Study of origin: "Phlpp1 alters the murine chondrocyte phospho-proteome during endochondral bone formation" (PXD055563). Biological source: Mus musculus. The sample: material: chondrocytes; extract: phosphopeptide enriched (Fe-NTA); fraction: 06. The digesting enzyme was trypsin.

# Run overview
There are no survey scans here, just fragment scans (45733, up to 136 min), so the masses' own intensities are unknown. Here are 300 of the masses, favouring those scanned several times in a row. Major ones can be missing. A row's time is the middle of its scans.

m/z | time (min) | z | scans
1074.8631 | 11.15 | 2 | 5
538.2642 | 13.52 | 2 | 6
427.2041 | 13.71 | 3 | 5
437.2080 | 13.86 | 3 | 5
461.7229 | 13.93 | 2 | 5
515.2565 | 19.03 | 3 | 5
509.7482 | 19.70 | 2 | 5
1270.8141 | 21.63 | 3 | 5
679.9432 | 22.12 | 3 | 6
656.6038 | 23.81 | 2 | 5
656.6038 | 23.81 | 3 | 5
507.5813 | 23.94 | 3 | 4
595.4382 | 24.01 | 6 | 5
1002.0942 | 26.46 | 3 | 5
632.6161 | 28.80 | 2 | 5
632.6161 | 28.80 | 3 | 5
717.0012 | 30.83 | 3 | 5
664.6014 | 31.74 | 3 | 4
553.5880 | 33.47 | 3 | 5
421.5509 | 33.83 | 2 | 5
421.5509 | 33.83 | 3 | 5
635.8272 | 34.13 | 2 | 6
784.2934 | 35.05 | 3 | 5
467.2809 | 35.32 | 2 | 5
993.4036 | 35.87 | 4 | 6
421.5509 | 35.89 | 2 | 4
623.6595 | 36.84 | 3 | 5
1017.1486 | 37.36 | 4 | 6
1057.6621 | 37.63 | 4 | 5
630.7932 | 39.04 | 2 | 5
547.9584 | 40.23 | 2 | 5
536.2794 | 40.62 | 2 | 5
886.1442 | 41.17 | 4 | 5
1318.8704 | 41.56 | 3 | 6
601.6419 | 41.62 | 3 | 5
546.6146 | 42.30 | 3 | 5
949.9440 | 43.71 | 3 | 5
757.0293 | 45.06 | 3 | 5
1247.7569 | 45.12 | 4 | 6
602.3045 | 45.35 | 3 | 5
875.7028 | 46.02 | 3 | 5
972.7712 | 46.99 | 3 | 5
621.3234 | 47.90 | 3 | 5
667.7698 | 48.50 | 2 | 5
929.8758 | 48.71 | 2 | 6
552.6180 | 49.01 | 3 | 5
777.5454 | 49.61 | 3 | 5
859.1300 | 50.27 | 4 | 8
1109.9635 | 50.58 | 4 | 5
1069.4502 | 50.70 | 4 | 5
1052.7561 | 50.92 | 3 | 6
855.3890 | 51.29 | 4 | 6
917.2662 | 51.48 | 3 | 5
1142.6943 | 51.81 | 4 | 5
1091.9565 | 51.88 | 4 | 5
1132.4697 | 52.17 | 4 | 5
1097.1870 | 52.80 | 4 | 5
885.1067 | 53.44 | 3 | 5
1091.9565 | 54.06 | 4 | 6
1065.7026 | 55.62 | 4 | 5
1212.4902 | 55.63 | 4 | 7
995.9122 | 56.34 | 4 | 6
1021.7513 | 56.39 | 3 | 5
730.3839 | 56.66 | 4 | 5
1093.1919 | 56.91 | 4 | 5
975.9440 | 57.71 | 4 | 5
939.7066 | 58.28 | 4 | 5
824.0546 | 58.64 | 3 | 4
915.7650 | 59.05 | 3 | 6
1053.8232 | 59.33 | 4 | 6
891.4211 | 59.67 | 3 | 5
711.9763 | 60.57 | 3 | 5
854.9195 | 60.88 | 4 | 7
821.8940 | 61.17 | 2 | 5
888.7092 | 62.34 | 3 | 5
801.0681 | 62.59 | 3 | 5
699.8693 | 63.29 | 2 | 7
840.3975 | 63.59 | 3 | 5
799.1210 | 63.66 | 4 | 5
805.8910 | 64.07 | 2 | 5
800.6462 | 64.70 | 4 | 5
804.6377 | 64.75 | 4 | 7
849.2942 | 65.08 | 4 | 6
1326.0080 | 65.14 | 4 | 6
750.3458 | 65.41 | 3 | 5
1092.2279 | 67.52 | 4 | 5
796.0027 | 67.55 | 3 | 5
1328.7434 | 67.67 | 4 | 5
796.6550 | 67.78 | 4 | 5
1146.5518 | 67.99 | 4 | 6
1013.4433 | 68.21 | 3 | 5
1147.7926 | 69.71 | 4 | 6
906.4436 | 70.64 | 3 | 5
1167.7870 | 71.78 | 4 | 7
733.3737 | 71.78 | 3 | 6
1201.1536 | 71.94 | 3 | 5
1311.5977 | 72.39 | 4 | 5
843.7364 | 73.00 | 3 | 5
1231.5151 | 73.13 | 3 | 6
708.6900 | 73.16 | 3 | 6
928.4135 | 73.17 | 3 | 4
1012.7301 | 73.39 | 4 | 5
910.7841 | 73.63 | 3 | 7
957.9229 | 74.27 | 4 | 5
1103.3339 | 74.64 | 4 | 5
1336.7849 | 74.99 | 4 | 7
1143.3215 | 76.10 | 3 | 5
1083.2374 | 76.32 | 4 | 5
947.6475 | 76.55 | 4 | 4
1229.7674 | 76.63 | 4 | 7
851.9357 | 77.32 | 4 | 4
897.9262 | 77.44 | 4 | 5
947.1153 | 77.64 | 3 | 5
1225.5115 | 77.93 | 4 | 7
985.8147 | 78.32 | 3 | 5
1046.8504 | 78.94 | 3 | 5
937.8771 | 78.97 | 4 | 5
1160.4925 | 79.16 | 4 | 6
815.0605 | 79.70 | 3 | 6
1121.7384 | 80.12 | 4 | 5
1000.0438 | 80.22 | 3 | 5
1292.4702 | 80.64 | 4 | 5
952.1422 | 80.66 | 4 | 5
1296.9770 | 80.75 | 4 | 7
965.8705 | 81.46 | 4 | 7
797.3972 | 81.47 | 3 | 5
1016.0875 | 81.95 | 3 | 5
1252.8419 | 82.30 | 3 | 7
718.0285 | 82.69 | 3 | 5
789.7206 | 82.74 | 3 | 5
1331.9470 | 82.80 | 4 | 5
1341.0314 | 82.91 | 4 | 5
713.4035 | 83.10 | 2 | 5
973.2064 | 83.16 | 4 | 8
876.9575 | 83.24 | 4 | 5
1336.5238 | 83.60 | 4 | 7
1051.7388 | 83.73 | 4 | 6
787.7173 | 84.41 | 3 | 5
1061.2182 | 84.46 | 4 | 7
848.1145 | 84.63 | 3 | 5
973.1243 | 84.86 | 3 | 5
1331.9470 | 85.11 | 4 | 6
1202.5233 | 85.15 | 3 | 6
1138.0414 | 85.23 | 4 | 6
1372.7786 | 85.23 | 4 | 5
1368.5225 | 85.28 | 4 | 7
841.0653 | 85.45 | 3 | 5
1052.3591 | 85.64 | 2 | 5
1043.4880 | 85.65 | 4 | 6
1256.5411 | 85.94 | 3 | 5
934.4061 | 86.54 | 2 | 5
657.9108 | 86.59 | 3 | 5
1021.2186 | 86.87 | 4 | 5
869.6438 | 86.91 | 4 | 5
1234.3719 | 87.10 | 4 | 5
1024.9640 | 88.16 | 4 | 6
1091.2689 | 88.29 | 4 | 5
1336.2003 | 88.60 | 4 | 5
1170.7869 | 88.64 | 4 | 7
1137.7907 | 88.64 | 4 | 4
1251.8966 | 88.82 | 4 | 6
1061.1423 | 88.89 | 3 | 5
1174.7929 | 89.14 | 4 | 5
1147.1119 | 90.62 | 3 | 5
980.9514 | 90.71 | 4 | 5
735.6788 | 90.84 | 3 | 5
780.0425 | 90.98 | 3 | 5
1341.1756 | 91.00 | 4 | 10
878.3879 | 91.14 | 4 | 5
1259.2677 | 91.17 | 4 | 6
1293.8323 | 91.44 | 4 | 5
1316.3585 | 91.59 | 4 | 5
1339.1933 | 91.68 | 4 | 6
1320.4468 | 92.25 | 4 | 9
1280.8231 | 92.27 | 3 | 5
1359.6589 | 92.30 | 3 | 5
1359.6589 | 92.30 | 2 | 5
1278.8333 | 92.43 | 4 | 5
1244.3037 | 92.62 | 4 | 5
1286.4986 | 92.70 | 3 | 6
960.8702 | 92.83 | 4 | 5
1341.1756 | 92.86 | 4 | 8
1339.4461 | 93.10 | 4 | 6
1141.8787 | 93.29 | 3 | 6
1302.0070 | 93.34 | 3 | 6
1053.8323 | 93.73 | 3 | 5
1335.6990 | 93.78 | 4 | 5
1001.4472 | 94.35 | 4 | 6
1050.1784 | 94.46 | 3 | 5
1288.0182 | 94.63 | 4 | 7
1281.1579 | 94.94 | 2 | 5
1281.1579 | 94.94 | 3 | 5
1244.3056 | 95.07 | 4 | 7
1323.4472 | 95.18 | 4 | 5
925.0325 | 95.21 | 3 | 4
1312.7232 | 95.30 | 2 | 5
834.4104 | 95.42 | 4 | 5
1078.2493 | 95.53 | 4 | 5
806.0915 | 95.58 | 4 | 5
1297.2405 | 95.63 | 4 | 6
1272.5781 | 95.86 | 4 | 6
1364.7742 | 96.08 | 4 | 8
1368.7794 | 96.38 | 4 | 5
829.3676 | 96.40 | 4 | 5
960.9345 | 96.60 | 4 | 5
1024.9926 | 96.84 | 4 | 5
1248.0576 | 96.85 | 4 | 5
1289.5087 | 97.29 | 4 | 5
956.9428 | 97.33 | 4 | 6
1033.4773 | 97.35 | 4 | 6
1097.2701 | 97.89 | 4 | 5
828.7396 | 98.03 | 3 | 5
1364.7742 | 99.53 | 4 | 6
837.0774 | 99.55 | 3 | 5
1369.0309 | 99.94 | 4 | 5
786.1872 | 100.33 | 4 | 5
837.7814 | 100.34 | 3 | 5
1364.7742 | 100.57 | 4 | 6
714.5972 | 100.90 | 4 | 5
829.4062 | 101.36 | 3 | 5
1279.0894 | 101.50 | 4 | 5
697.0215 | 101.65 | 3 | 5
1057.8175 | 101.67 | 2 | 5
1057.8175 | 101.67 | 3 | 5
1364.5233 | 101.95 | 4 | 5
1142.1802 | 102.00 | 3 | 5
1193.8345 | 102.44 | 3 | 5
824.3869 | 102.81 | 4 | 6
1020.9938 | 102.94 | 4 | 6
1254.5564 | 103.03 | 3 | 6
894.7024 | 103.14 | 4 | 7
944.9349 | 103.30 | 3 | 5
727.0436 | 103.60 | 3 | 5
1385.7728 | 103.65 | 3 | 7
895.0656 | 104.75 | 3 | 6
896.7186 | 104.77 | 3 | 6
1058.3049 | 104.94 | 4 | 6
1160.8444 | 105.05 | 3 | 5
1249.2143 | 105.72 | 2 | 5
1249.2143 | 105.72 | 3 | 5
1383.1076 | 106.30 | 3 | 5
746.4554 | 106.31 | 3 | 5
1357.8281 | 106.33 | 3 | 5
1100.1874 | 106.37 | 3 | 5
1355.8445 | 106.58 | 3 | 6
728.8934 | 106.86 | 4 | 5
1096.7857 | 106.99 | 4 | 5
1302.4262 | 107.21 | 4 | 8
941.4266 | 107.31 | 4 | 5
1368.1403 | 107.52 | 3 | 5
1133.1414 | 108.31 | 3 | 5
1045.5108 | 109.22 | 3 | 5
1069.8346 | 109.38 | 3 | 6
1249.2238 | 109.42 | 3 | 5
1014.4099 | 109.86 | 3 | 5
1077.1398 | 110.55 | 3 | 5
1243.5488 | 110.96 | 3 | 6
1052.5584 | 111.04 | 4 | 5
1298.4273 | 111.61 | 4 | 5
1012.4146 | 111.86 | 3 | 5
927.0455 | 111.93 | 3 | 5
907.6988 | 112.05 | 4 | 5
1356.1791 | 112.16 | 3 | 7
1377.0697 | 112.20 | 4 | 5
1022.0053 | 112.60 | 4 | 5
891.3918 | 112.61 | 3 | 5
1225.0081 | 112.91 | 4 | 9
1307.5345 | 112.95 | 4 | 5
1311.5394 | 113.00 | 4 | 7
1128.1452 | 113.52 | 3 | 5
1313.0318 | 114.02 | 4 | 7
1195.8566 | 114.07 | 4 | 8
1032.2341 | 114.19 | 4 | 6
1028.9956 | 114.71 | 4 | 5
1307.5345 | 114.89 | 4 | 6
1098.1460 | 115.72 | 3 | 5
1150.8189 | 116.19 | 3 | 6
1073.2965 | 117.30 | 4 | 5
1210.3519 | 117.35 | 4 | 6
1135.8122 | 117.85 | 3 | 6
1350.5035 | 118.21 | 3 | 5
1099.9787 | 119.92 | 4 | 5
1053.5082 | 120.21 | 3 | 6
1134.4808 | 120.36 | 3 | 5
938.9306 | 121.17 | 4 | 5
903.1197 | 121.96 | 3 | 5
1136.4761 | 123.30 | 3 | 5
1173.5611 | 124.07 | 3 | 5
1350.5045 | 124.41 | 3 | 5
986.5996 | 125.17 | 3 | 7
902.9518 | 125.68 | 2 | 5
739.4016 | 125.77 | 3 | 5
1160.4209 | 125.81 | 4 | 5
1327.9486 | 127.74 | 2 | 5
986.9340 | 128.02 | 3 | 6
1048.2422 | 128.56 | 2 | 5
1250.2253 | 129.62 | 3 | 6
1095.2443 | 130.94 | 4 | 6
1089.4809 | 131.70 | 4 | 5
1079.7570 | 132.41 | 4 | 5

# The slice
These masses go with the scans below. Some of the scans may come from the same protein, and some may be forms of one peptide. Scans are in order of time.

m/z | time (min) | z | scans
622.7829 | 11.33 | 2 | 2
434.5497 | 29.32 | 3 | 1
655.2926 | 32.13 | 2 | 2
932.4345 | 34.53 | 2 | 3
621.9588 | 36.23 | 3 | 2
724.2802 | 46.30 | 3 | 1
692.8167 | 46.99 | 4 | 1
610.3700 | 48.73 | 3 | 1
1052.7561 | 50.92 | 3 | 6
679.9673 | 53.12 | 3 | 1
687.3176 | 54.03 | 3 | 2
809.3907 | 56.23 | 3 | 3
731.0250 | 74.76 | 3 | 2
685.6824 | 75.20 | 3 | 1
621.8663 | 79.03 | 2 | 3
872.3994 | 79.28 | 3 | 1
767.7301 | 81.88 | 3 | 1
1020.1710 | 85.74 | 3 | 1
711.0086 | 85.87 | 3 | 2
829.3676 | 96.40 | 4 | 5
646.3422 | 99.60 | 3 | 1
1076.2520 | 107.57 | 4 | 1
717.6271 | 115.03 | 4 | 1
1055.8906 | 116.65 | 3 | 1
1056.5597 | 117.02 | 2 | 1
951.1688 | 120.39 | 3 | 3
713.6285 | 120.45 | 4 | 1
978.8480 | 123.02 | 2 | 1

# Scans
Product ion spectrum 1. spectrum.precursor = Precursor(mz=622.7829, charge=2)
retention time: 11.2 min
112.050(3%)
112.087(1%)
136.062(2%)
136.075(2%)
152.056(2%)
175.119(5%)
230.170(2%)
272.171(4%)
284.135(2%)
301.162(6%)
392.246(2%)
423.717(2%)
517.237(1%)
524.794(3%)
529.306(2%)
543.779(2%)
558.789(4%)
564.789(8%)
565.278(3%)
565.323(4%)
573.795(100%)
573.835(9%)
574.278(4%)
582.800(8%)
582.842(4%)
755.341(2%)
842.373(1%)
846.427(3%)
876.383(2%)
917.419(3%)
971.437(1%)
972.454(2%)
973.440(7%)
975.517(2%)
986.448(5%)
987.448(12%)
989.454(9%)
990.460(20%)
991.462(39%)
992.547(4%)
Putative peptide: (tmtpro)-SHTSEGS(ph)R (prob. 99%)
Source protein: Protein NDRG1 (Ndrg1, Q62433)
Assigned peaks:
m/z 175.12: y1
m/z 392.25: b1
m/z 529.31: b2
m/z 846.43: b5
m/z 423.72: b5++
m/z 301.16: y3-H3PO4
m/z 517.24: y5-H3PO4
m/z 755.34: y7-H3PO4
m/z 573.80: precursor-H3PO4++
m/z 112.09: imm. R-NH3

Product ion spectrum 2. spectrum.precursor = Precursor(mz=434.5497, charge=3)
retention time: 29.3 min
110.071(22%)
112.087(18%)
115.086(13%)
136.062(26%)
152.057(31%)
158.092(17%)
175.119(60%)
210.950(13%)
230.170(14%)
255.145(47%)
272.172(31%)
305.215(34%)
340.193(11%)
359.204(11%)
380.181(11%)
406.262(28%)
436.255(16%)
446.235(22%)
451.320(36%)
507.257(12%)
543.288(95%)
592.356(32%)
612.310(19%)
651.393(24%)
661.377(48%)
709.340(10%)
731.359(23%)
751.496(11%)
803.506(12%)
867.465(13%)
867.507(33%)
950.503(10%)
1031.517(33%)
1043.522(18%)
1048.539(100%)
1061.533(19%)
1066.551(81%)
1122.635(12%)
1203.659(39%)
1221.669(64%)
Putative peptide: (tmtpro)-MRS(ph)PSSPR (prob. 99%)
Source protein: Actin, gamma, cytoplasmic 1 (Actg1, G3UZ07)
Assigned peaks:
m/z 175.12: y1
m/z 272.17: y2
m/z 359.20: y3
m/z 446.24: y4
m/z 543.29: y5
m/z 436.26: b1
m/z 592.36: b2
m/z 380.18: b3++
m/z 158.09: y1-NH3
m/z 255.15: y2-NH3
m/z 612.31: y6-H3PO4
m/z 661.38: b3-H3PO4
m/z 731.36: a3
m/z 112.09: imm. R-NH3
m/z 305.22: tag ion

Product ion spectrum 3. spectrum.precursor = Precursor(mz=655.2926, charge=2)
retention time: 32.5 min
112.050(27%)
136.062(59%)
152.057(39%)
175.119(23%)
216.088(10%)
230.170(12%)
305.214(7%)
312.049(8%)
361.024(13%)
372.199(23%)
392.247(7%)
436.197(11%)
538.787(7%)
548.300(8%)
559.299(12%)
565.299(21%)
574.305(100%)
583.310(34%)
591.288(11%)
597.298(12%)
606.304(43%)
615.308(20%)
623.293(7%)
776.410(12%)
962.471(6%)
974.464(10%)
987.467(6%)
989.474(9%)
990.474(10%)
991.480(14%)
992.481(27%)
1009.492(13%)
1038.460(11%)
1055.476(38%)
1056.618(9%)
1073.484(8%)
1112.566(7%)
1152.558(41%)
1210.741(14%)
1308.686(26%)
Putative peptide: (tmtpro)-SS(ph)SLDM(ox)NR (prob. 50%); (tmtpro)-SSS(ph)LDM(ox)NR (prob. 40%)
Source protein: RalBP1-associated Eps domain-containing protein 1 (Reps1, O54916)
Assigned peaks under the best match:
m/z 175.12: y1
m/z 436.20: y3
m/z 392.25: b1
m/z 372.20: y3-CH4SO
m/z 548.30: b3-H3PO4
m/z 776.41: b5-H3PO4
m/z 606.30: precursor-H3PO4++
m/z 623.29: precursor-CH4SO++
m/z 305.21: tag ion

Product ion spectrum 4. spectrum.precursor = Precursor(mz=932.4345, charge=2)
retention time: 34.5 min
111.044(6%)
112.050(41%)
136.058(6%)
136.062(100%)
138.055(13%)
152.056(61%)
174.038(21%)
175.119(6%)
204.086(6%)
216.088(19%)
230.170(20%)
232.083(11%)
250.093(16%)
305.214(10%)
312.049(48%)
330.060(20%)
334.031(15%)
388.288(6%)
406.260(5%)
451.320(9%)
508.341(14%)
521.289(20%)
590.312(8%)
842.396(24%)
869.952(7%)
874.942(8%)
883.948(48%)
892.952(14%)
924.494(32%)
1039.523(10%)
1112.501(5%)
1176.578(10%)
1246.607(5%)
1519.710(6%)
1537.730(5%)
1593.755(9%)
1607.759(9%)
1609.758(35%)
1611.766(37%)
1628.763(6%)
Putative peptide: (tmtpro)-TDS(ph)HDGETEGK(tmtpro) (prob. 99%)
Source protein: Docking protein 1 (Dok1, P97465)
Assigned peaks:
m/z 451.32: y1
m/z 508.34: y2
m/z 924.49: y6
m/z 1039.52: y7
m/z 1176.58: y8
m/z 406.26: b1
m/z 521.29: b2
m/z 590.31: b3-H3PO4
m/z 842.40: b5-H3PO4
m/z 305.21: tag ion

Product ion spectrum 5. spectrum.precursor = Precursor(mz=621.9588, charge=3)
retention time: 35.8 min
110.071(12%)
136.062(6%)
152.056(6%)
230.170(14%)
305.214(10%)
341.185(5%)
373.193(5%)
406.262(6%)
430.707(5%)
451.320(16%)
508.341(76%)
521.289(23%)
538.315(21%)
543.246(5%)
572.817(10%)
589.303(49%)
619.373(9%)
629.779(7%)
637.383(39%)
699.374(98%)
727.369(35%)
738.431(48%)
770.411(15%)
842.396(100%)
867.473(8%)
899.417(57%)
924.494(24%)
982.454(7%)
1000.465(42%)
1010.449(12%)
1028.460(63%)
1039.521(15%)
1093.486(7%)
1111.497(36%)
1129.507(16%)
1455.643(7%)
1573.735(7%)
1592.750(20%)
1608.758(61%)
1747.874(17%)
The same neutral mass as scan 4, at another charge. The peaks in common include that scan's b1, b2, y1, y2, y6 and y7.
Putative peptide: (tmtpro)-TDS(ph)HDGETEGK(tmtpro) (prob. 99%)
Source protein: Docking protein 1 (Dok1, P97465)
Assigned peaks:
m/z 451.32: y1
m/z 508.34: y2
m/z 637.38: y3
m/z 738.43: y4
m/z 867.47: y5
m/z 924.49: y6
m/z 1039.52: y7
m/z 406.26: b1
m/z 521.29: b2
m/z 619.37: y3-H2O
m/z 727.37: b4-H3PO4
m/z 842.40: b5-H3PO4
m/z 899.42: b6-H3PO4
m/z 1028.46: b7-H3PO4
m/z 1129.51: b8-H3PO4
m/z 629.78: b9-H3PO4++
m/z 589.30: precursor-H3PO4+++
m/z 110.07: imm. H
m/z 305.21: tag ion

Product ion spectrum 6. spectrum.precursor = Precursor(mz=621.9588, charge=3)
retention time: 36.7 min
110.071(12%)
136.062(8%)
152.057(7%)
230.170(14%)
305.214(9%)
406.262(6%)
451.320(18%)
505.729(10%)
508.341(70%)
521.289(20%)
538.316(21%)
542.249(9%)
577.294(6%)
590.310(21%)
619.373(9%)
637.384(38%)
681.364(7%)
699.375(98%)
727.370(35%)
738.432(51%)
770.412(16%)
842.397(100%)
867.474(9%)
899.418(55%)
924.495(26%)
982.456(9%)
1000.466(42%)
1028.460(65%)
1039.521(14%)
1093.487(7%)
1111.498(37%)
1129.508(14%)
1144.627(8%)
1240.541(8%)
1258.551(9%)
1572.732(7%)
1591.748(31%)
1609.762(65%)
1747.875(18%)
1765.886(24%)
The same precursor as scan 5. Shared peaks include that scan's b2, y1, y2, y3, y4, y5, y6 and y7.
Putative peptide: (tmtpro)-TDS(ph)HDGETEGK(tmtpro) (prob. 99%)
Source protein: Docking protein 1 (Dok1, P97465)
Assigned peaks:
m/z 451.32: y1
m/z 508.34: y2
m/z 637.38: y3
m/z 738.43: y4
m/z 867.47: y5
m/z 924.50: y6
m/z 1039.52: y7
m/z 406.26: b1
m/z 521.29: b2
m/z 619.37: y3-H2O
m/z 590.31: b3-H3PO4
m/z 727.37: b4-H3PO4
m/z 842.40: b5-H3PO4
m/z 899.42: b6-H3PO4
m/z 1028.46: b7-H3PO4
m/z 1129.51: b8-H3PO4
m/z 1258.55: b9-H3PO4
m/z 110.07: imm. H
m/z 305.21: tag ion

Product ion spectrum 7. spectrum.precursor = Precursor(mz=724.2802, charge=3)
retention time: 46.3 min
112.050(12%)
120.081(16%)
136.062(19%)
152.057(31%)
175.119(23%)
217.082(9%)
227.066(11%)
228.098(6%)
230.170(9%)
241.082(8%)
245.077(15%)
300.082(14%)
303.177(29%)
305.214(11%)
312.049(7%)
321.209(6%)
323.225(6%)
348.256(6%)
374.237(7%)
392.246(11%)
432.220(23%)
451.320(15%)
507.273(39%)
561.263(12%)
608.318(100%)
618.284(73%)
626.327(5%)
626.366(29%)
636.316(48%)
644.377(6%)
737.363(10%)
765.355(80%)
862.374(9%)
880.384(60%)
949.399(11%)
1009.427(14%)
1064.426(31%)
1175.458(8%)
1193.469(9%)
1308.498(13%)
Putative peptide: (tmtpro)-SDEEDEDS(ph)DFGEEQR (prob. 99%)
Source protein: Glycerol-3-phosphate acyltransferase 1, mitochondrial (Gpam, Q61586)
Assigned peaks:
m/z 175.12: y1
m/z 303.18: y2
m/z 432.22: y3
m/z 561.26: y4
m/z 618.28: y5
m/z 392.25: b1
m/z 507.27: b2
m/z 636.32: b3
m/z 765.36: b4
m/z 880.38: b5
m/z 1009.43: b6
m/z 949.40: y8-H3PO4
m/z 1064.43: y9-H3PO4
m/z 862.37: b5-H2O
m/z 1193.47: b8-H3PO4
m/z 1308.50: b9-H3PO4
m/z 608.32: a3
m/z 737.36: a4
m/z 217.08: DE-CO internal
m/z 227.07: DE-H2O internal
m/z 245.08: DE internal
m/z 120.08: imm. F
m/z 305.21: tag ion

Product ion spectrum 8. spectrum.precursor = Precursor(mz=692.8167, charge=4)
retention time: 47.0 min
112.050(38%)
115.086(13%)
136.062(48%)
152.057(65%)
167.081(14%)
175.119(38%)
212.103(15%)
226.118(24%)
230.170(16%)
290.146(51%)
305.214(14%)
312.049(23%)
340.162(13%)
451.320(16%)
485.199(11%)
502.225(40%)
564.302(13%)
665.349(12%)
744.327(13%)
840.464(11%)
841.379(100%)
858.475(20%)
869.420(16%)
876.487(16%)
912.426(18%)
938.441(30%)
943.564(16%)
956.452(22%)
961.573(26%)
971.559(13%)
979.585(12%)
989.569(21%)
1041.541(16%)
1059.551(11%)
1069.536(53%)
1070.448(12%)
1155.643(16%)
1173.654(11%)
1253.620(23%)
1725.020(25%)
Putative peptide: (tmtpro)-RGS(ph)TTSIPSPQSDGGDPNQPDDR (prob. 65%); (tmtpro)-RGST(ph)TSIPSPQSDGGDPNQPDDR (prob. 20%); (tmtpro)-RGSTT(ph)SIPSPQSDGGDPNQPDDR (prob. 5%)
Source protein: Nucleotidyltransferase MB21D2 (Mb21d2, Q8C525)
Assigned peaks under the best match:
m/z 175.12: y1
m/z 290.15: y2
m/z 502.23: y4
m/z 744.33: y6
m/z 841.38: y7
m/z 1070.45: y10
m/z 485.20: y4-NH3
m/z 869.42: b5-H2O
m/z 876.49: b6-H3PO4
m/z 956.45: b6-H2O
m/z 989.57: b7-H3PO4
m/z 1069.54: b7-H2O
m/z 1173.65: b9-H3PO4
m/z 1253.62: b9-H2O
m/z 212.10: PN internal
m/z 226.12: PQ internal
m/z 340.16: PNQ internal
m/z 305.21: tag ion

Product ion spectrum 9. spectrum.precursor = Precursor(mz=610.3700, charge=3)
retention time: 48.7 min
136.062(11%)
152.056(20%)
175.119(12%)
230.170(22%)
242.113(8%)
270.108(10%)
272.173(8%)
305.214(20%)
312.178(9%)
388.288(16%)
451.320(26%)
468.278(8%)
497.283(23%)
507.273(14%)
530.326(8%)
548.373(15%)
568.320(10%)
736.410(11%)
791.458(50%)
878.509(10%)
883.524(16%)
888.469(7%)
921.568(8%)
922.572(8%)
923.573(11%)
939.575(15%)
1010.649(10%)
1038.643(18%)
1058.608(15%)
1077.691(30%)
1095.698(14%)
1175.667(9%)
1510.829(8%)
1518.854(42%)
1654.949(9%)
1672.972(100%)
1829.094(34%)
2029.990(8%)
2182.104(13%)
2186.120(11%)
Putative peptide: (tmtpro)-SDK(tmtpro)VPENK(tmtpro) (prob. 99%)
Source protein: Coatomer subunit gamma-1 (Copg1, Q9QZE5) (or a close relative)
Assigned peaks:
m/z 451.32: y1
m/z 791.46: y4
m/z 507.27: b2
m/z 939.58: b3
m/z 1038.64: b4
m/z 921.57: b3-H2O
m/z 1010.65: a4
m/z 1829.09: precursor
m/z 305.21: tag ion
m/z 922.57: b3-H2O iso1

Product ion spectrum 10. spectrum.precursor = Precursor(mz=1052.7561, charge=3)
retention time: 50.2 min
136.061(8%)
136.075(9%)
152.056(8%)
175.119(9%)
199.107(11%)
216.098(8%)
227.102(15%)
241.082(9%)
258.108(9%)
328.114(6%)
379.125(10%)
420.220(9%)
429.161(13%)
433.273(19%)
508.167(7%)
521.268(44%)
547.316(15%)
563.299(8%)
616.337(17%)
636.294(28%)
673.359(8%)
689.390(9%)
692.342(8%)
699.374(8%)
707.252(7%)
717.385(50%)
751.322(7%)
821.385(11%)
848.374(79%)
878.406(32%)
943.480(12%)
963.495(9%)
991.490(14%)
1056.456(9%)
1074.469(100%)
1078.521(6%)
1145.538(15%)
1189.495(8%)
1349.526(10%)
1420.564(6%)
Putative peptide: (tmtpro)-QNS(ph)TPESDYDNTAC(cam)DPEPDDTGSTR (prob. 65%); (tmtpro)-QNST(ph)PESDYDNTAC(cam)DPEPDDTGSTR (prob. 30%)
Source protein: GIT ArfGAP 2 (Git2, E9PVA6)
Assigned peaks under the best match:
m/z 175.12: y1
m/z 420.22: y4
m/z 521.27: y5
m/z 636.29: y6
m/z 751.32: y7
m/z 848.37: y8
m/z 1074.47: y10
m/z 1189.50: y11
m/z 1349.53: y12
m/z 1420.56: y13
m/z 433.27: b1
m/z 547.32: b2
m/z 1056.46: y10-H2O
m/z 616.34: b3-H3PO4
m/z 717.39: b4-H3PO4
m/z 943.48: b6-H3PO4
m/z 1145.54: b8-H3PO4
m/z 199.11: TP internal
m/z 216.10: NT internal
m/z 227.10: PE internal
m/z 328.11: PDD internal
m/z 429.16: PESD internal
m/z 508.17: DYDN internal
m/z 707.25: PESDYD internal
m/z 136.08: imm. Y

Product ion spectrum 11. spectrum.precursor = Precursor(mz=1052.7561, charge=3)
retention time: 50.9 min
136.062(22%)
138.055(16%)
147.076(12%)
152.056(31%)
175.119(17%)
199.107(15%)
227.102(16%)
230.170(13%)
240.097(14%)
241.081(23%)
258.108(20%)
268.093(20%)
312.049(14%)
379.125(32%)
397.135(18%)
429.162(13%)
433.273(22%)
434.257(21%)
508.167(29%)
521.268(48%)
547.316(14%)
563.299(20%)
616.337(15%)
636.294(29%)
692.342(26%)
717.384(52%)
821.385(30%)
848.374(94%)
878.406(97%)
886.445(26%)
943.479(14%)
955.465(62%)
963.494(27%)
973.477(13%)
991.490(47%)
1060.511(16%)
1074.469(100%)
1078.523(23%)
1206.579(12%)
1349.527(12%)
Putative peptide: (tmtpro)-QNS(ph)TPESDYDNTAC(cam)DPEPDDTGSTR (prob. 55%); (tmtpro)-QNST(ph)PESDYDNTAC(cam)DPEPDDTGSTR (prob. 35%)
Source protein: GIT ArfGAP 2 (Git2, E9PVA6)
Assigned peaks under the best match:
m/z 175.12: y1
m/z 521.27: y5
m/z 636.29: y6
m/z 848.37: y8
m/z 1074.47: y10
m/z 1349.53: y12
m/z 433.27: b1
m/z 547.32: b2
m/z 616.34: b3-H3PO4
m/z 717.38: b4-H3PO4
m/z 943.48: b6-H3PO4
m/z 429.16: PESD internal
m/z 508.17: DYDN internal

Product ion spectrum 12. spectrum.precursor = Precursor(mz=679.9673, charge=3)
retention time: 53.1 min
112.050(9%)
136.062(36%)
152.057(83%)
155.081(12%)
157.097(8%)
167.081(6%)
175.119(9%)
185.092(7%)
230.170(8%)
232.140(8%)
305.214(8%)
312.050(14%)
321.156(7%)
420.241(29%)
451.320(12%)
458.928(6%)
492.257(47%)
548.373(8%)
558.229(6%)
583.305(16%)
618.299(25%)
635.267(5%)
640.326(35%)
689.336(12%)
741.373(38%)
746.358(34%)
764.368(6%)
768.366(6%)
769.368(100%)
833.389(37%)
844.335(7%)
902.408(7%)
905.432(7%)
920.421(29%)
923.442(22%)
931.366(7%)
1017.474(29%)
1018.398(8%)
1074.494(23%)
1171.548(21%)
Putative peptide: (tmtpro)-DYGEPGPSSGAGS(ph)PYGR (prob. 99%)
Source protein: Fos-related antigen 1 (Fosl1, P48755)
Assigned peaks:
m/z 175.12: y1
m/z 232.14: y2
m/z 492.26: y4
m/z 844.34: y8
m/z 931.37: y9
m/z 1018.40: y10
m/z 558.23: y11++
m/z 635.27: y13++
m/z 420.24: b1
m/z 583.31: b2
m/z 640.33: b3
m/z 769.37: b4
m/z 923.44: b6
m/z 618.30: y6-H3PO4
m/z 689.34: y7-H3PO4
m/z 746.36: y8-H3PO4
m/z 833.39: y9-H3PO4
m/z 920.42: y10-H3PO4
m/z 1017.47: y11-H3PO4
m/z 1074.49: y12-H3PO4
m/z 1171.55: y13-H3PO4
m/z 905.43: b6-H2O
m/z 741.37: a4
m/z 155.08: PG internal
m/z 157.10: PS-CO internal
m/z 167.08: PS-H2O internal
m/z 185.09: PS internal
m/z 305.21: tag ion

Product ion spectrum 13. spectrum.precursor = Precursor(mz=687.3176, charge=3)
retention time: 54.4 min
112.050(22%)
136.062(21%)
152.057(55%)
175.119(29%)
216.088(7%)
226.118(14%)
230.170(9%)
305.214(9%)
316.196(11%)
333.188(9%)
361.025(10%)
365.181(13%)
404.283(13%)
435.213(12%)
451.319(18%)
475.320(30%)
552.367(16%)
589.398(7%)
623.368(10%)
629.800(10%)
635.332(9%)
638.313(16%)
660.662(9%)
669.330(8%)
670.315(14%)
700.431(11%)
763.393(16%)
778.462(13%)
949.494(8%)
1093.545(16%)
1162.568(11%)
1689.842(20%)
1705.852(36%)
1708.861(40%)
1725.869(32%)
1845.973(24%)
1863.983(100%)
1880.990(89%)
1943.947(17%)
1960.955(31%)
Putative peptide: (tmtpro)-S(ph)RTAS(ph)GSSVTSLEGTR (prob. 55%); (tmtpro)-SRT(ph)AS(ph)GSSVTSLEGTR (prob. 30%)
Source protein: Protein NDRG1 (Ndrg1, Q62433)
Assigned peaks under the best match:
m/z 175.12: y1
m/z 333.19: y3
m/z 763.39: y7
m/z 949.49: y9
m/z 1093.55: y11
m/z 365.18: b3++
m/z 1162.57: y12-H3PO4
m/z 316.20: b3-H3PO4++
m/z 435.21: b5-H3PO4++
m/z 305.21: tag ion

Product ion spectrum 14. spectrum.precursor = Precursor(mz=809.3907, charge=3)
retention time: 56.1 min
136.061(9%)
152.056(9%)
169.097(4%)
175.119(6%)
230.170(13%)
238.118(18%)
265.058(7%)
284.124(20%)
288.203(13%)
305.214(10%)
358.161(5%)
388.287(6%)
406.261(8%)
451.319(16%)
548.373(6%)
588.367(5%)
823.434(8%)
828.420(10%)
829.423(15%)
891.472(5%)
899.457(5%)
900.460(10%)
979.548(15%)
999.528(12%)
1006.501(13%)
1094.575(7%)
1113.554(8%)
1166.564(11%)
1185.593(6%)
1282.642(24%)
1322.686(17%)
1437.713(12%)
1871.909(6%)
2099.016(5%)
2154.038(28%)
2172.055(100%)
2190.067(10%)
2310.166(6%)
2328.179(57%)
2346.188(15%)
Putative peptide: (tmtpro)-TLS(ph)TSDDVEDRENEK(tmtpro) (prob. 75%); (tmtpro)-TLSTS(ph)DDVEDRENEK(tmtpro) (prob. 15%); (tmtpro)-TLST(ph)SDDVEDRENEK(tmtpro) (prob. 10%)
Source protein: Exocyst complex component 4 (Exoc4, O35382)
Assigned peaks under the best match:
m/z 451.32: y1
m/z 979.55: y5
m/z 1094.58: y6
m/z 1322.69: y8
m/z 1437.71: y9
m/z 406.26: b1
m/z 588.37: b3-H3PO4
m/z 891.47: b6-H3PO4
m/z 1006.50: b7-H3PO4
m/z 305.21: tag ion

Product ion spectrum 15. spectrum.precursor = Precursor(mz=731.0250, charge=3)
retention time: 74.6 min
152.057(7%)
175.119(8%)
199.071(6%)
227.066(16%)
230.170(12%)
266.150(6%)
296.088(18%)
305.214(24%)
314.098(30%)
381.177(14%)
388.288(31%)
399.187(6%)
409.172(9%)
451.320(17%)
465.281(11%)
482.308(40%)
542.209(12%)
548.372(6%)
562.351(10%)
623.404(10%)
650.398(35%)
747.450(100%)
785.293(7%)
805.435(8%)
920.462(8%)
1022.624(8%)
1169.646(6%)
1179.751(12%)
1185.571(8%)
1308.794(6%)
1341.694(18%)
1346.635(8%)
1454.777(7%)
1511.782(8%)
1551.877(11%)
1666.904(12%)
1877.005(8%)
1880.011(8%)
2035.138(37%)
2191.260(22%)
Putative peptide: (ac)-S(ph)DSLDNEEK(tmtpro)PPAPPLR (prob. 80%); (ac)-SDS(ph)LDNEEK(tmtpro)PPAPPLR (prob. 15%)
Source protein: Serine/threonine-protein kinase PAK 3 (Pak3, Q61036)
Assigned peaks under the best match:
m/z 175.12: y1
m/z 482.31: y4
m/z 650.40: y6
m/z 747.45: y7
m/z 1179.75: y8
m/z 1308.79: y9
m/z 1551.88: y11
m/z 1666.90: y12
m/z 465.28: y4-NH3
m/z 227.07: b2-H3PO4
m/z 314.10: b3-H3PO4
m/z 542.21: b5-H3PO4
m/z 785.29: b7-H3PO4
m/z 1346.64: b9-H3PO4
m/z 266.15: PPA internal
m/z 562.35: EK(tmtpro) internal
m/z 805.44: NEEK(tmtpro) internal
m/z 305.21: tag ion
Likely also present: (tmtpro)-MADK(tmtpro)DGDLIATK(tmtpro) [z=3] - y1 451.32, y3 623.40, b5 1169.65, b7 1341.69, b8 1454.78

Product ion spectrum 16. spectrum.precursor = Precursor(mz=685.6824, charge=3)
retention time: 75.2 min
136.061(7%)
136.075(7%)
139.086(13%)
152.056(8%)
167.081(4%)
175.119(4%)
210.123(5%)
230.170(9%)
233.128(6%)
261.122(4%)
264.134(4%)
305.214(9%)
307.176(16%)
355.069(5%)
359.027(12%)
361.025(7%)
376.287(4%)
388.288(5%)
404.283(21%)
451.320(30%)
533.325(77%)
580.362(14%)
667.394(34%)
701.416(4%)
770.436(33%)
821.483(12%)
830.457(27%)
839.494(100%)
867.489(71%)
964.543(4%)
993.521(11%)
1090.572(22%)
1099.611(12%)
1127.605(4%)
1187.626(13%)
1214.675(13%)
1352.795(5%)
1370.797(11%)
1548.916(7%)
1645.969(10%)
Putative peptide: (tmtpro)-VEPAS(ph)PPYYSEK(tmtpro) (prob. 99%)
Source protein: Peroxisome proliferator-activated receptor gamma (Pparg, P37238)
Assigned peaks:
m/z 451.32: y1
m/z 580.36: y2
m/z 667.39: y3
m/z 830.46: y4
m/z 993.52: y5
m/z 1090.57: y6
m/z 1187.63: y7
m/z 404.28: b1
m/z 533.33: b2
m/z 701.42: b4
m/z 770.44: b5-H3PO4
m/z 867.49: b6-H3PO4
m/z 964.54: b7-H3PO4
m/z 1127.61: b8-H3PO4
m/z 376.29: a1
m/z 233.13: PY-CO internal
m/z 261.12: PY internal
m/z 136.08: imm. Y
m/z 305.21: tag ion

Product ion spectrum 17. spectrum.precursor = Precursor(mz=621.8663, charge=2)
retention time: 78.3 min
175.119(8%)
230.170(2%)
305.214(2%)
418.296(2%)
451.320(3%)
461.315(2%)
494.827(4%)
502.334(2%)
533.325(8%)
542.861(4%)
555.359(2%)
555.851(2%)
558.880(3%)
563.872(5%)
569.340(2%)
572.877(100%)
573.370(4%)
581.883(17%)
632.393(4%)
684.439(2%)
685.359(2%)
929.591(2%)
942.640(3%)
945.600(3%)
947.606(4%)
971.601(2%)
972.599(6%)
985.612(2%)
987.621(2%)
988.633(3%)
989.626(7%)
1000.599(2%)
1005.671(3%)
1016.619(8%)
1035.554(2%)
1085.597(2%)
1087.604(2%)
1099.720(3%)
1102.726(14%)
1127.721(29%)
Putative peptide: (tmtpro)-RLS(ph)LTLR (prob. 90%)
Source protein: Cyclin-dependent kinase 17 (Cdk17, Q8K0D0)
Assigned peaks:
m/z 175.12: y1
m/z 502.33: y4
m/z 461.32: b1
m/z 684.44: y6-H3PO4
m/z 572.88: precursor-H3PO4++
m/z 305.21: tag ion

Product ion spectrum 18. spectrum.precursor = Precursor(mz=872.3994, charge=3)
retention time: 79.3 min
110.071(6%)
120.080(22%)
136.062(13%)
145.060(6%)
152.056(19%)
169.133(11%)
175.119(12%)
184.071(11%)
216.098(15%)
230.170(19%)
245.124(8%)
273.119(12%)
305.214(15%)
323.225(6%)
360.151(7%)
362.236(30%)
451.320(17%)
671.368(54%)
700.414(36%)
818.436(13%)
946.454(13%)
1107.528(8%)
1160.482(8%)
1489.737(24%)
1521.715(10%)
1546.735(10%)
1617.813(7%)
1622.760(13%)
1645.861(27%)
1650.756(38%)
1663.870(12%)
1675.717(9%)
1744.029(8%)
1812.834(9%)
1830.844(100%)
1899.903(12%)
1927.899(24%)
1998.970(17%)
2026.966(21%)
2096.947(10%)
Putative peptide: (tmtpro)-GPPDFSSDEEREPT(ph)PVLGSGAS (prob. 85%)
Source protein: Lamina-associated polypeptide 2, isoforms alpha/zeta (Tmpo, Q61033)
Assigned peaks:
m/z 362.24: b1
m/z 671.37: b4
m/z 818.44: b5
m/z 1107.53: b8
m/z 1521.72: b11
m/z 1650.76: b12
m/z 216.10: y3-H2O
m/z 360.15: y5-H2O
m/z 1830.84: b14-H3PO4
m/z 1927.90: b15-H3PO4
m/z 2026.97: b16-H3PO4
m/z 1622.76: a12
m/z 145.06: GS internal
m/z 273.12: GSGA internal
m/z 120.08: imm. F
m/z 305.21: tag ion

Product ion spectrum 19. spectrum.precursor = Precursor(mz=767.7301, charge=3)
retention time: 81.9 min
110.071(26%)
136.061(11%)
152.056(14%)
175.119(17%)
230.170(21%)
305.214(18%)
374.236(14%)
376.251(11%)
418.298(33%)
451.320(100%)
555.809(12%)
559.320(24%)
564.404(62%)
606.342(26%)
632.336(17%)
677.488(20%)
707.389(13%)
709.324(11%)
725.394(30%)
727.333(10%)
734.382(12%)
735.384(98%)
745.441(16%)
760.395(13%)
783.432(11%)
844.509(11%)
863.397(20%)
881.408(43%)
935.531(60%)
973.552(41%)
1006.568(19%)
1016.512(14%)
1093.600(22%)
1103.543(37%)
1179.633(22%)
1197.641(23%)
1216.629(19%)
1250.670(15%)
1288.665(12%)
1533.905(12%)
Putative peptide: (tmtpro)-LPETVEHSAPLPS(ph)PVSTR (prob. 98%)
Source protein: GON-4-like protein (Gon4l, Q9DB00)
Assigned peaks:
m/z 175.12: y1
m/z 559.32: y5
m/z 418.30: b1
m/z 745.44: b4
m/z 844.51: b5
m/z 973.55: b6
m/z 555.81: b7++
m/z 1197.64: b8
m/z 725.39: y7-H3PO4
m/z 935.53: y9-H3PO4
m/z 1006.57: y10-H3PO4
m/z 1093.60: y11-H3PO4
m/z 1179.63: b8-H2O
m/z 1250.67: b9-H2O
m/z 110.07: imm. H
m/z 305.21: tag ion

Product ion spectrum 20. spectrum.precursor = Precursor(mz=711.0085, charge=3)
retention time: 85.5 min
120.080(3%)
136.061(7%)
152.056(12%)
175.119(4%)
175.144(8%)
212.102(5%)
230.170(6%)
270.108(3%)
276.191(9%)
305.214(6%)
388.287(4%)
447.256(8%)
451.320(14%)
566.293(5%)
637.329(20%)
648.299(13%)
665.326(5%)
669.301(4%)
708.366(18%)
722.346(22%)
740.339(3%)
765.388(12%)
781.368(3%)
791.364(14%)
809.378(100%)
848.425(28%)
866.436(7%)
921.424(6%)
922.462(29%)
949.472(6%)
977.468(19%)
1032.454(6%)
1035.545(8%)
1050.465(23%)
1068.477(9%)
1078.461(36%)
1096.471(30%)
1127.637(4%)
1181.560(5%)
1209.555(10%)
Putative peptide: no confident match

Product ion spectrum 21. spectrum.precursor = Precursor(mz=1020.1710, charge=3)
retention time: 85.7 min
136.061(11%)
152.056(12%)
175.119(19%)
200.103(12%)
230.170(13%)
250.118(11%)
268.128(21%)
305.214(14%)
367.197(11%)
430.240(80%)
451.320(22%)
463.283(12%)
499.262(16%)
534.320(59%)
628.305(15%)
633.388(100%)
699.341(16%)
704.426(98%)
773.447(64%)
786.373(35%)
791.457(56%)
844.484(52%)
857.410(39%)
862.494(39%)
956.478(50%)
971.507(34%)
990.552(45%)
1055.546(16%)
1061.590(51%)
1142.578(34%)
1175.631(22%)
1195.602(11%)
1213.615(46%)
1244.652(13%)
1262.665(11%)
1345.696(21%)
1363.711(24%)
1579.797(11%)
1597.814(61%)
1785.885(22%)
Putative peptide: (tmtpro)-GTAVASAQANSTPTSVASVVASAES(ph)PASR (prob. 98%)
Source protein: Transcriptional repressor p66 alpha (Gatad2a, Q8CHY6)
Assigned peaks:
m/z 175.12: y1
m/z 430.24: y4
m/z 463.28: b2
m/z 534.32: b3
m/z 633.39: b4
m/z 704.43: b5
m/z 791.46: b6
m/z 862.49: b7
m/z 990.55: b8
m/z 1061.59: b9
m/z 1175.63: b10
m/z 1262.67: b11
m/z 1363.71: b12
m/z 499.26: y5-H3PO4
m/z 628.31: y6-H3PO4
m/z 699.34: y7-H3PO4
m/z 786.37: y8-H3PO4
m/z 857.41: y9-H3PO4
m/z 956.48: y10-H3PO4
m/z 1055.55: y11-H3PO4
m/z 1142.58: y12-H3PO4
m/z 1213.62: y13-H3PO4
m/z 1597.81: y17-H3PO4
m/z 1785.89: y19-H3PO4
m/z 773.45: b6-H2O
m/z 844.48: b7-H2O
m/z 1244.65: b11-H2O
m/z 1345.70: b12-H2O
m/z 200.10: AQ internal
m/z 305.21: tag ion

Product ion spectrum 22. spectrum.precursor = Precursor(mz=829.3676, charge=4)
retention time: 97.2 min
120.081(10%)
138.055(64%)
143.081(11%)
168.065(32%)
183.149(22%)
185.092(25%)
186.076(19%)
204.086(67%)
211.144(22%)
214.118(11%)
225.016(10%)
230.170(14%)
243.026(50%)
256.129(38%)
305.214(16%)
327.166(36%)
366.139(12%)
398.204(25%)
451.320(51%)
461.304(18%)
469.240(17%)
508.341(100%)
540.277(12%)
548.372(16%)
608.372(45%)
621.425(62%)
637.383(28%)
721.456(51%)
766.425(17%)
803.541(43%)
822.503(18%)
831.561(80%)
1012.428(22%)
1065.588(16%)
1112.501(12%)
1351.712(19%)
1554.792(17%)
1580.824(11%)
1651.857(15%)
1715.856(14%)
Putative peptide: none found

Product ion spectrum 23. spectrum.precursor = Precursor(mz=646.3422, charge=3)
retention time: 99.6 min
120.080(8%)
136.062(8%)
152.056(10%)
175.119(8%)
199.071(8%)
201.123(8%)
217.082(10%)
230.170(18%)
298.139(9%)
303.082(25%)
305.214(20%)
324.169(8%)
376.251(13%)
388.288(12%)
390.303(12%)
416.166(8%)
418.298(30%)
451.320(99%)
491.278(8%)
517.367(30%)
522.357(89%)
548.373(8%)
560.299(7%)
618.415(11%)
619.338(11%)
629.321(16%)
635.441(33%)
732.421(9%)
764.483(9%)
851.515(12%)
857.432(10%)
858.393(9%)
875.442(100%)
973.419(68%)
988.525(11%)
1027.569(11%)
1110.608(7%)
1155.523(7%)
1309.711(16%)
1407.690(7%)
Putative peptide: (tmtpro)-ADS(ph)SLDLSELAK(tmtpro) (prob. 85%); (tmtpro)-ADSS(ph)LDLSELAK(tmtpro) (prob. 10%)
Source protein: GIT ArfGAP 2 (Git2, E9PVA6)
Assigned peaks under the best match:
m/z 451.32: y1
m/z 522.36: y2
m/z 635.44: y3
m/z 764.48: y4
m/z 851.52: y5
m/z 376.25: b1
m/z 491.28: b2
m/z 858.39: b5
m/z 973.42: b6
m/z 618.42: y3-NH3
m/z 560.30: b3-H3PO4
m/z 875.44: b6-H3PO4
m/z 988.53: b7-H3PO4
m/z 1155.52: b8-H2O
m/z 199.07: SE-H2O internal
m/z 201.12: SL internal
m/z 217.08: SE internal
m/z 305.21: tag ion

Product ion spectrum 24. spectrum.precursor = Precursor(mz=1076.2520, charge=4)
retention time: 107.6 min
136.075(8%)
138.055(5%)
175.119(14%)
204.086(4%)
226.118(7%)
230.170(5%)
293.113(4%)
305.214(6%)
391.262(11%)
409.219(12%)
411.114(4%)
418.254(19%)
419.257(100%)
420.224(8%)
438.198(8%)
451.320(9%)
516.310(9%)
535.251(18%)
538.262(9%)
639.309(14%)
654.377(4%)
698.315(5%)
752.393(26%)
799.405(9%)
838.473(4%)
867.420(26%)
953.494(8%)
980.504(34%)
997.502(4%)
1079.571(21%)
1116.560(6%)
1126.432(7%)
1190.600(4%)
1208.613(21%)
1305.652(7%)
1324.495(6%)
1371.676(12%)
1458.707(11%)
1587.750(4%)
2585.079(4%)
Putative peptide: none found

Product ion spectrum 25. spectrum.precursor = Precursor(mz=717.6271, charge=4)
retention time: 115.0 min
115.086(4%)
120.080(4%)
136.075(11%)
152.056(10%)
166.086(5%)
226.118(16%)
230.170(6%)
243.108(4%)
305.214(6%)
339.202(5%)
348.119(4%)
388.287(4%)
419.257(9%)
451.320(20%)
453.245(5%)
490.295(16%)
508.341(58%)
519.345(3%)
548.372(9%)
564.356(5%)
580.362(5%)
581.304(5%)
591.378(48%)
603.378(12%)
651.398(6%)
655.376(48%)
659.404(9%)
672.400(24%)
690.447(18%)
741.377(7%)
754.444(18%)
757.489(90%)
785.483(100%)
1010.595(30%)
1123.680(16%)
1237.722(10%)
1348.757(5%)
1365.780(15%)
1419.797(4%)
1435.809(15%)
Putative peptide: (tmtpro)-NAIS(ph)LPQLNQATYDSLVM(ox)GK(tmtpro) (prob. 99%)
Source protein: Cdc42 effector protein 1 (Cdc42ep1, Q91W92)
Assigned peaks:
m/z 451.32: y1
m/z 508.34: y2
m/z 655.38: y3
m/z 754.44: y4
m/z 419.26: b1
m/z 490.30: b2
m/z 603.38: b3
m/z 591.38: y3-CH4SO
m/z 690.45: y4-CH4SO
m/z 672.40: b4-H3PO4
m/z 785.48: b5-H3PO4
m/z 1010.60: b7-H3PO4
m/z 1123.68: b8-H3PO4
m/z 1237.72: b9-H3PO4
m/z 1365.78: b10-H3PO4
m/z 226.12: PQ internal
m/z 243.11: NQ internal
m/z 339.20: LPQ internal
m/z 453.25: PQLN internal
m/z 581.30: PQLNQ internal
m/z 136.08: imm. Y
m/z 305.21: tag ion

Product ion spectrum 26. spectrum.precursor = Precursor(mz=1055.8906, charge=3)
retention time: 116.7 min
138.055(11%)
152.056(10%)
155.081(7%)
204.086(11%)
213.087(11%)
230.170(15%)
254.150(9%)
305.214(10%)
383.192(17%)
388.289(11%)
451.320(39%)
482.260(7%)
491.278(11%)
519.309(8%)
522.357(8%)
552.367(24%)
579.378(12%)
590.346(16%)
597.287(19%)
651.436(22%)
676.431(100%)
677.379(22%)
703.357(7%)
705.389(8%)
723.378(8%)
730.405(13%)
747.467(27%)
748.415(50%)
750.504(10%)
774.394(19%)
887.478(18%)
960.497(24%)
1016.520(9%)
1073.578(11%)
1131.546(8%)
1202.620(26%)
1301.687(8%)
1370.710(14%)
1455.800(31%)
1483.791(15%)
Putative peptide: (tmtpro)-GEVSAPDLEVS(ph)LPGVEVDIQAPGAK(tmtpro) (prob. 99%)
Source protein: AHNAK nucleoprotein 2 (Ahnak2, A0A7N9VR94)
Assigned peaks:
m/z 451.32: y1
m/z 522.36: y2
m/z 579.38: y3
m/z 676.43: y4
m/z 747.47: y5
m/z 491.28: b2
m/z 590.35: b3
m/z 677.38: b4
m/z 748.42: b5
m/z 960.50: b7
m/z 1073.58: b8
m/z 1202.62: b9
m/z 1301.69: b10
m/z 730.41: b5-H2O
m/z 1370.71: b11-H3PO4
m/z 1483.79: b12-H3PO4
m/z 155.08: PG internal
m/z 213.09: PD internal
m/z 254.15: PGV internal
m/z 383.19: PGVE internal
m/z 482.26: PGVEV internal
m/z 597.29: PGVEVD internal
m/z 305.21: tag ion

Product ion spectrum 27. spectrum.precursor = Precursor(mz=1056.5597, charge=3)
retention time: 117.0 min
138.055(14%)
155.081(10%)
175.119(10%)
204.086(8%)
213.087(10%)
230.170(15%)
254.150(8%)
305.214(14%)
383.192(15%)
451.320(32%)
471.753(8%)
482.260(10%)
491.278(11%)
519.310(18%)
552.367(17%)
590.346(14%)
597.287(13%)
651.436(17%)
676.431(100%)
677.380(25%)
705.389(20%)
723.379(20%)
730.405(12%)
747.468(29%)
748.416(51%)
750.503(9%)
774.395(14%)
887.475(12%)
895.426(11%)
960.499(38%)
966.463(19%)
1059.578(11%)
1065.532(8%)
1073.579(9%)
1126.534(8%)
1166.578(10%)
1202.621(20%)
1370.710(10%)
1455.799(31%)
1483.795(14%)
Putative peptide: (tmtpro)-GEVSAPDLEVS(ph)LPGVEVDIQAPGAK(tmtpro) selected as M+2 (prob. 99%)
Source protein: AHNAK nucleoprotein 2 (Ahnak2, A0A7N9VR94)
Assigned peaks:
m/z 451.32: y1
m/z 676.43: y4
m/z 747.47: y5
m/z 491.28: b2
m/z 590.35: b3
m/z 677.38: b4
m/z 748.42: b5
m/z 960.50: b7
m/z 1073.58: b8
m/z 1202.62: b9
m/z 730.41: b5-H2O
m/z 1370.71: b11-H3PO4
m/z 1483.80: b12-H3PO4
m/z 155.08: PG internal
m/z 213.09: PD internal
m/z 254.15: PGV internal
m/z 383.19: PGVE internal
m/z 482.26: PGVEV internal
m/z 597.29: PGVEVD internal
m/z 305.21: tag ion

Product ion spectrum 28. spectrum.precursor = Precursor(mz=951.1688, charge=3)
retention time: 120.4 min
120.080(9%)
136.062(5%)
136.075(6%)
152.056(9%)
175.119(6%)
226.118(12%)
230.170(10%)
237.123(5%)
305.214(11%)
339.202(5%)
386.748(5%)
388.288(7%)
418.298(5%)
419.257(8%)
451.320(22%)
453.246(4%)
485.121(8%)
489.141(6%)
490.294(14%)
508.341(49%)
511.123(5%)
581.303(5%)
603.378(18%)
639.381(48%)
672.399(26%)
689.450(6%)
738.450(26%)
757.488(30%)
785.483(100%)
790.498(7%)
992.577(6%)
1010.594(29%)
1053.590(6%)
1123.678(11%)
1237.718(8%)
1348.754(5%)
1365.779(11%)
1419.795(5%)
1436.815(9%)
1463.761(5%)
Relative to scan 25, this peptide measures about 15.99 Da lighter. Shared peaks include scan 25's b1, b2, b3, y1 and y2. Moved by the same mass: that scan's y3 to 639.38, y4 to 738.45.
Putative peptide: (tmtpro)-NAIS(ph)LPQLNQATYDSLVMGK(tmtpro) (prob. 99%)
Source protein: Cdc42 effector protein 1 (Cdc42ep1, Q91W92)
Assigned peaks:
m/z 451.32: y1
m/z 508.34: y2
m/z 639.38: y3
m/z 738.45: y4
m/z 1053.59: y7
m/z 419.26: b1
m/z 490.29: b2
m/z 603.38: b3
m/z 1463.76: b10
m/z 672.40: b4-H3PO4
m/z 785.48: b5-H3PO4
m/z 1010.59: b7-H3PO4
m/z 1123.68: b8-H3PO4
m/z 1237.72: b9-H3PO4
m/z 1365.78: b10-H3PO4
m/z 1436.82: b11-H3PO4
m/z 226.12: PQ internal
m/z 339.20: LPQ internal
m/z 453.25: PQLN internal
m/z 581.30: PQLNQ internal
m/z 136.08: imm. Y
m/z 305.21: tag ion

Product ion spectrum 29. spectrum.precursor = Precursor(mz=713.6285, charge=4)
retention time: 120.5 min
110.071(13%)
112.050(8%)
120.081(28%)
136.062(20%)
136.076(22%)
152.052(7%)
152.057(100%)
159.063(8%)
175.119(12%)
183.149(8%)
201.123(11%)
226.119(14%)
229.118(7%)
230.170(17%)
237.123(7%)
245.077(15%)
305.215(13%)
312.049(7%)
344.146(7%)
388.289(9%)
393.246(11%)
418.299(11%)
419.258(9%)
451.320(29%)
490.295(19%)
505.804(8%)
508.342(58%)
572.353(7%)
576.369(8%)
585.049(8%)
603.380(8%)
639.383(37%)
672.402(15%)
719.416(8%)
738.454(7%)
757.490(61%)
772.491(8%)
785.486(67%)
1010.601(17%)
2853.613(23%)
Same neutral mass as scan 28, at another charge and at about the same time. The peaks in common include that scan's b1, b2, b3, y1, y2, y3 and y4.
Putative peptide: (tmtpro)-NAIS(ph)LPQLNQATYDSLVMGK(tmtpro) (prob. 99%)
Source protein: Cdc42 effector protein 1 (Cdc42ep1, Q91W92)
Assigned peaks:
m/z 451.32: y1
m/z 508.34: y2
m/z 639.38: y3
m/z 738.45: y4
m/z 419.26: b1
m/z 490.30: b2
m/z 603.38: b3
m/z 672.40: b4-H3PO4
m/z 785.49: b5-H3PO4
m/z 1010.60: b7-H3PO4
m/z 136.08: imm. Y
m/z 305.22: tag ion

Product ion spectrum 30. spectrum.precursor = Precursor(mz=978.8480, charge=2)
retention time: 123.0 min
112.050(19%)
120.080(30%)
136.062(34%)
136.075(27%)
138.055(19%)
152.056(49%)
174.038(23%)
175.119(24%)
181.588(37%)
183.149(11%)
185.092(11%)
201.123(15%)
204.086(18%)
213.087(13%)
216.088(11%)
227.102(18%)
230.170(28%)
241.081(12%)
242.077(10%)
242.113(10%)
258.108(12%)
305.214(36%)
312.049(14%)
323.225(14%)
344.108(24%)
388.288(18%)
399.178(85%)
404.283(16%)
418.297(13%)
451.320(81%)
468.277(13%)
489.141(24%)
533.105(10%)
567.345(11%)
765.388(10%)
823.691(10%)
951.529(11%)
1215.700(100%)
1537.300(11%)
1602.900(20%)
Putative peptide: no confident match

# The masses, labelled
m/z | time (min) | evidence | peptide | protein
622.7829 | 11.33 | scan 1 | (tmtpro)-SHTSEGS(ph)R | Ndrg1
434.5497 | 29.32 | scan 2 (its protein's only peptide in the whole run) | (tmtpro)-MRS(ph)PSSPR | Actg1 (rests on one peptide)
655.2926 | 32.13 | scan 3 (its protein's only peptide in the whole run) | (tmtpro)-SS(ph)SLDM(ox)NR (site uncertain) | Reps1 (rests on one peptide)
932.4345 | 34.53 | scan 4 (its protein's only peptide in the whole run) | (tmtpro)-TDS(ph)HDGETEGK(tmtpro) | Dok1 (rests on one peptide)
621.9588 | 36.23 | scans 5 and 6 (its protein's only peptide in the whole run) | (tmtpro)-TDS(ph)HDGETEGK(tmtpro) | Dok1 (rests on one peptide)
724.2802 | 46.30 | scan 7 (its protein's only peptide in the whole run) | (tmtpro)-SDEEDEDS(ph)DFGEEQR | Gpam (rests on one peptide)
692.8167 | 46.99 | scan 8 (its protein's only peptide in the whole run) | (tmtpro)-RGS(ph)TTSIPSPQSDGGDPNQPDDR (site uncertain) | Mb21d2 (rests on one peptide)
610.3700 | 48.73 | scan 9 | (tmtpro)-SDK(tmtpro)VPENK(tmtpro) | Copg1 (or a close relative)
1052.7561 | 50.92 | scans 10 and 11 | (tmtpro)-QNS(ph)TPESDYDNTAC(cam)DPEPDDTGSTR (site uncertain) | Git2
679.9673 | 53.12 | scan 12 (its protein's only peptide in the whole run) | (tmtpro)-DYGEPGPSSGAGS(ph)PYGR | Fosl1 (rests on one peptide)
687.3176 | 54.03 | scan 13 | (tmtpro)-S(ph)RTAS(ph)GSSVTSLEGTR (site uncertain) | Ndrg1
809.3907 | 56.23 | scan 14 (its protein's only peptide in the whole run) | (tmtpro)-TLS(ph)TSDDVEDRENEK(tmtpro) (site uncertain) | Exoc4 (rests on one peptide)
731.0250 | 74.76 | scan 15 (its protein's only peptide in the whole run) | (ac)-S(ph)DSLDNEEK(tmtpro)PPAPPLR (site uncertain) | Pak3 (rests on one peptide)
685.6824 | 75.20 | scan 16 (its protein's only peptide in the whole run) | (tmtpro)-VEPAS(ph)PPYYSEK(tmtpro) | Pparg (rests on one peptide)
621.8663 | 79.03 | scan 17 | (tmtpro)-RLS(ph)LTLR | Cdk17
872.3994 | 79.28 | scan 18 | (tmtpro)-GPPDFSSDEEREPT(ph)PVLGSGAS | Tmpo
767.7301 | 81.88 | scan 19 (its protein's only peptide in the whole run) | (tmtpro)-LPETVEHSAPLPS(ph)PVSTR | Gon4l (rests on one peptide)
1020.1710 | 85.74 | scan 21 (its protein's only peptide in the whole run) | (tmtpro)-GTAVASAQANSTPTSVASVVASAES(ph)PASR | Gatad2a (rests on one peptide)
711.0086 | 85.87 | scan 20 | unlabelled | -
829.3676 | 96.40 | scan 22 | unlabelled | -
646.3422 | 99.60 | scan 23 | (tmtpro)-ADS(ph)SLDLSELAK(tmtpro) (site uncertain) | Git2
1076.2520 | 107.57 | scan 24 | unlabelled | -
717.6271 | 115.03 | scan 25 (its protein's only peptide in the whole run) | (tmtpro)-NAIS(ph)LPQLNQATYDSLVM(ox)GK(tmtpro) | Cdc42ep1 (rests on one peptide)
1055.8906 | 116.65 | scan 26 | (tmtpro)-GEVSAPDLEVS(ph)LPGVEVDIQAPGAK(tmtpro) | Ahnak2
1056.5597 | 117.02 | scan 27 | (tmtpro)-GEVSAPDLEVS(ph)LPGVEVDIQAPGAK(tmtpro) selected as M+2 | Ahnak2
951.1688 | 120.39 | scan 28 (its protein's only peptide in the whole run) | (tmtpro)-NAIS(ph)LPQLNQATYDSLVMGK(tmtpro) | Cdc42ep1 (rests on one peptide)
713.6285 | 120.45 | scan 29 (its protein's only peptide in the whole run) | (tmtpro)-NAIS(ph)LPQLNQATYDSLVMGK(tmtpro) | Cdc42ep1 (rests on one peptide)
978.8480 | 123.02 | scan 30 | unlabelled | -

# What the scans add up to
- Scans 1 and 13: 2 peptides of Protein NDRG1 (Ndrg1, Q62433). These scans cover residues 326-341 and 354-361 of its 394 residues.
- Scans 10, 11 and 23: 2 peptides of GIT ArfGAP 2 (Git2, E9PVA6). These scans cover residues 253-264 and 584-608 of its 759 residues.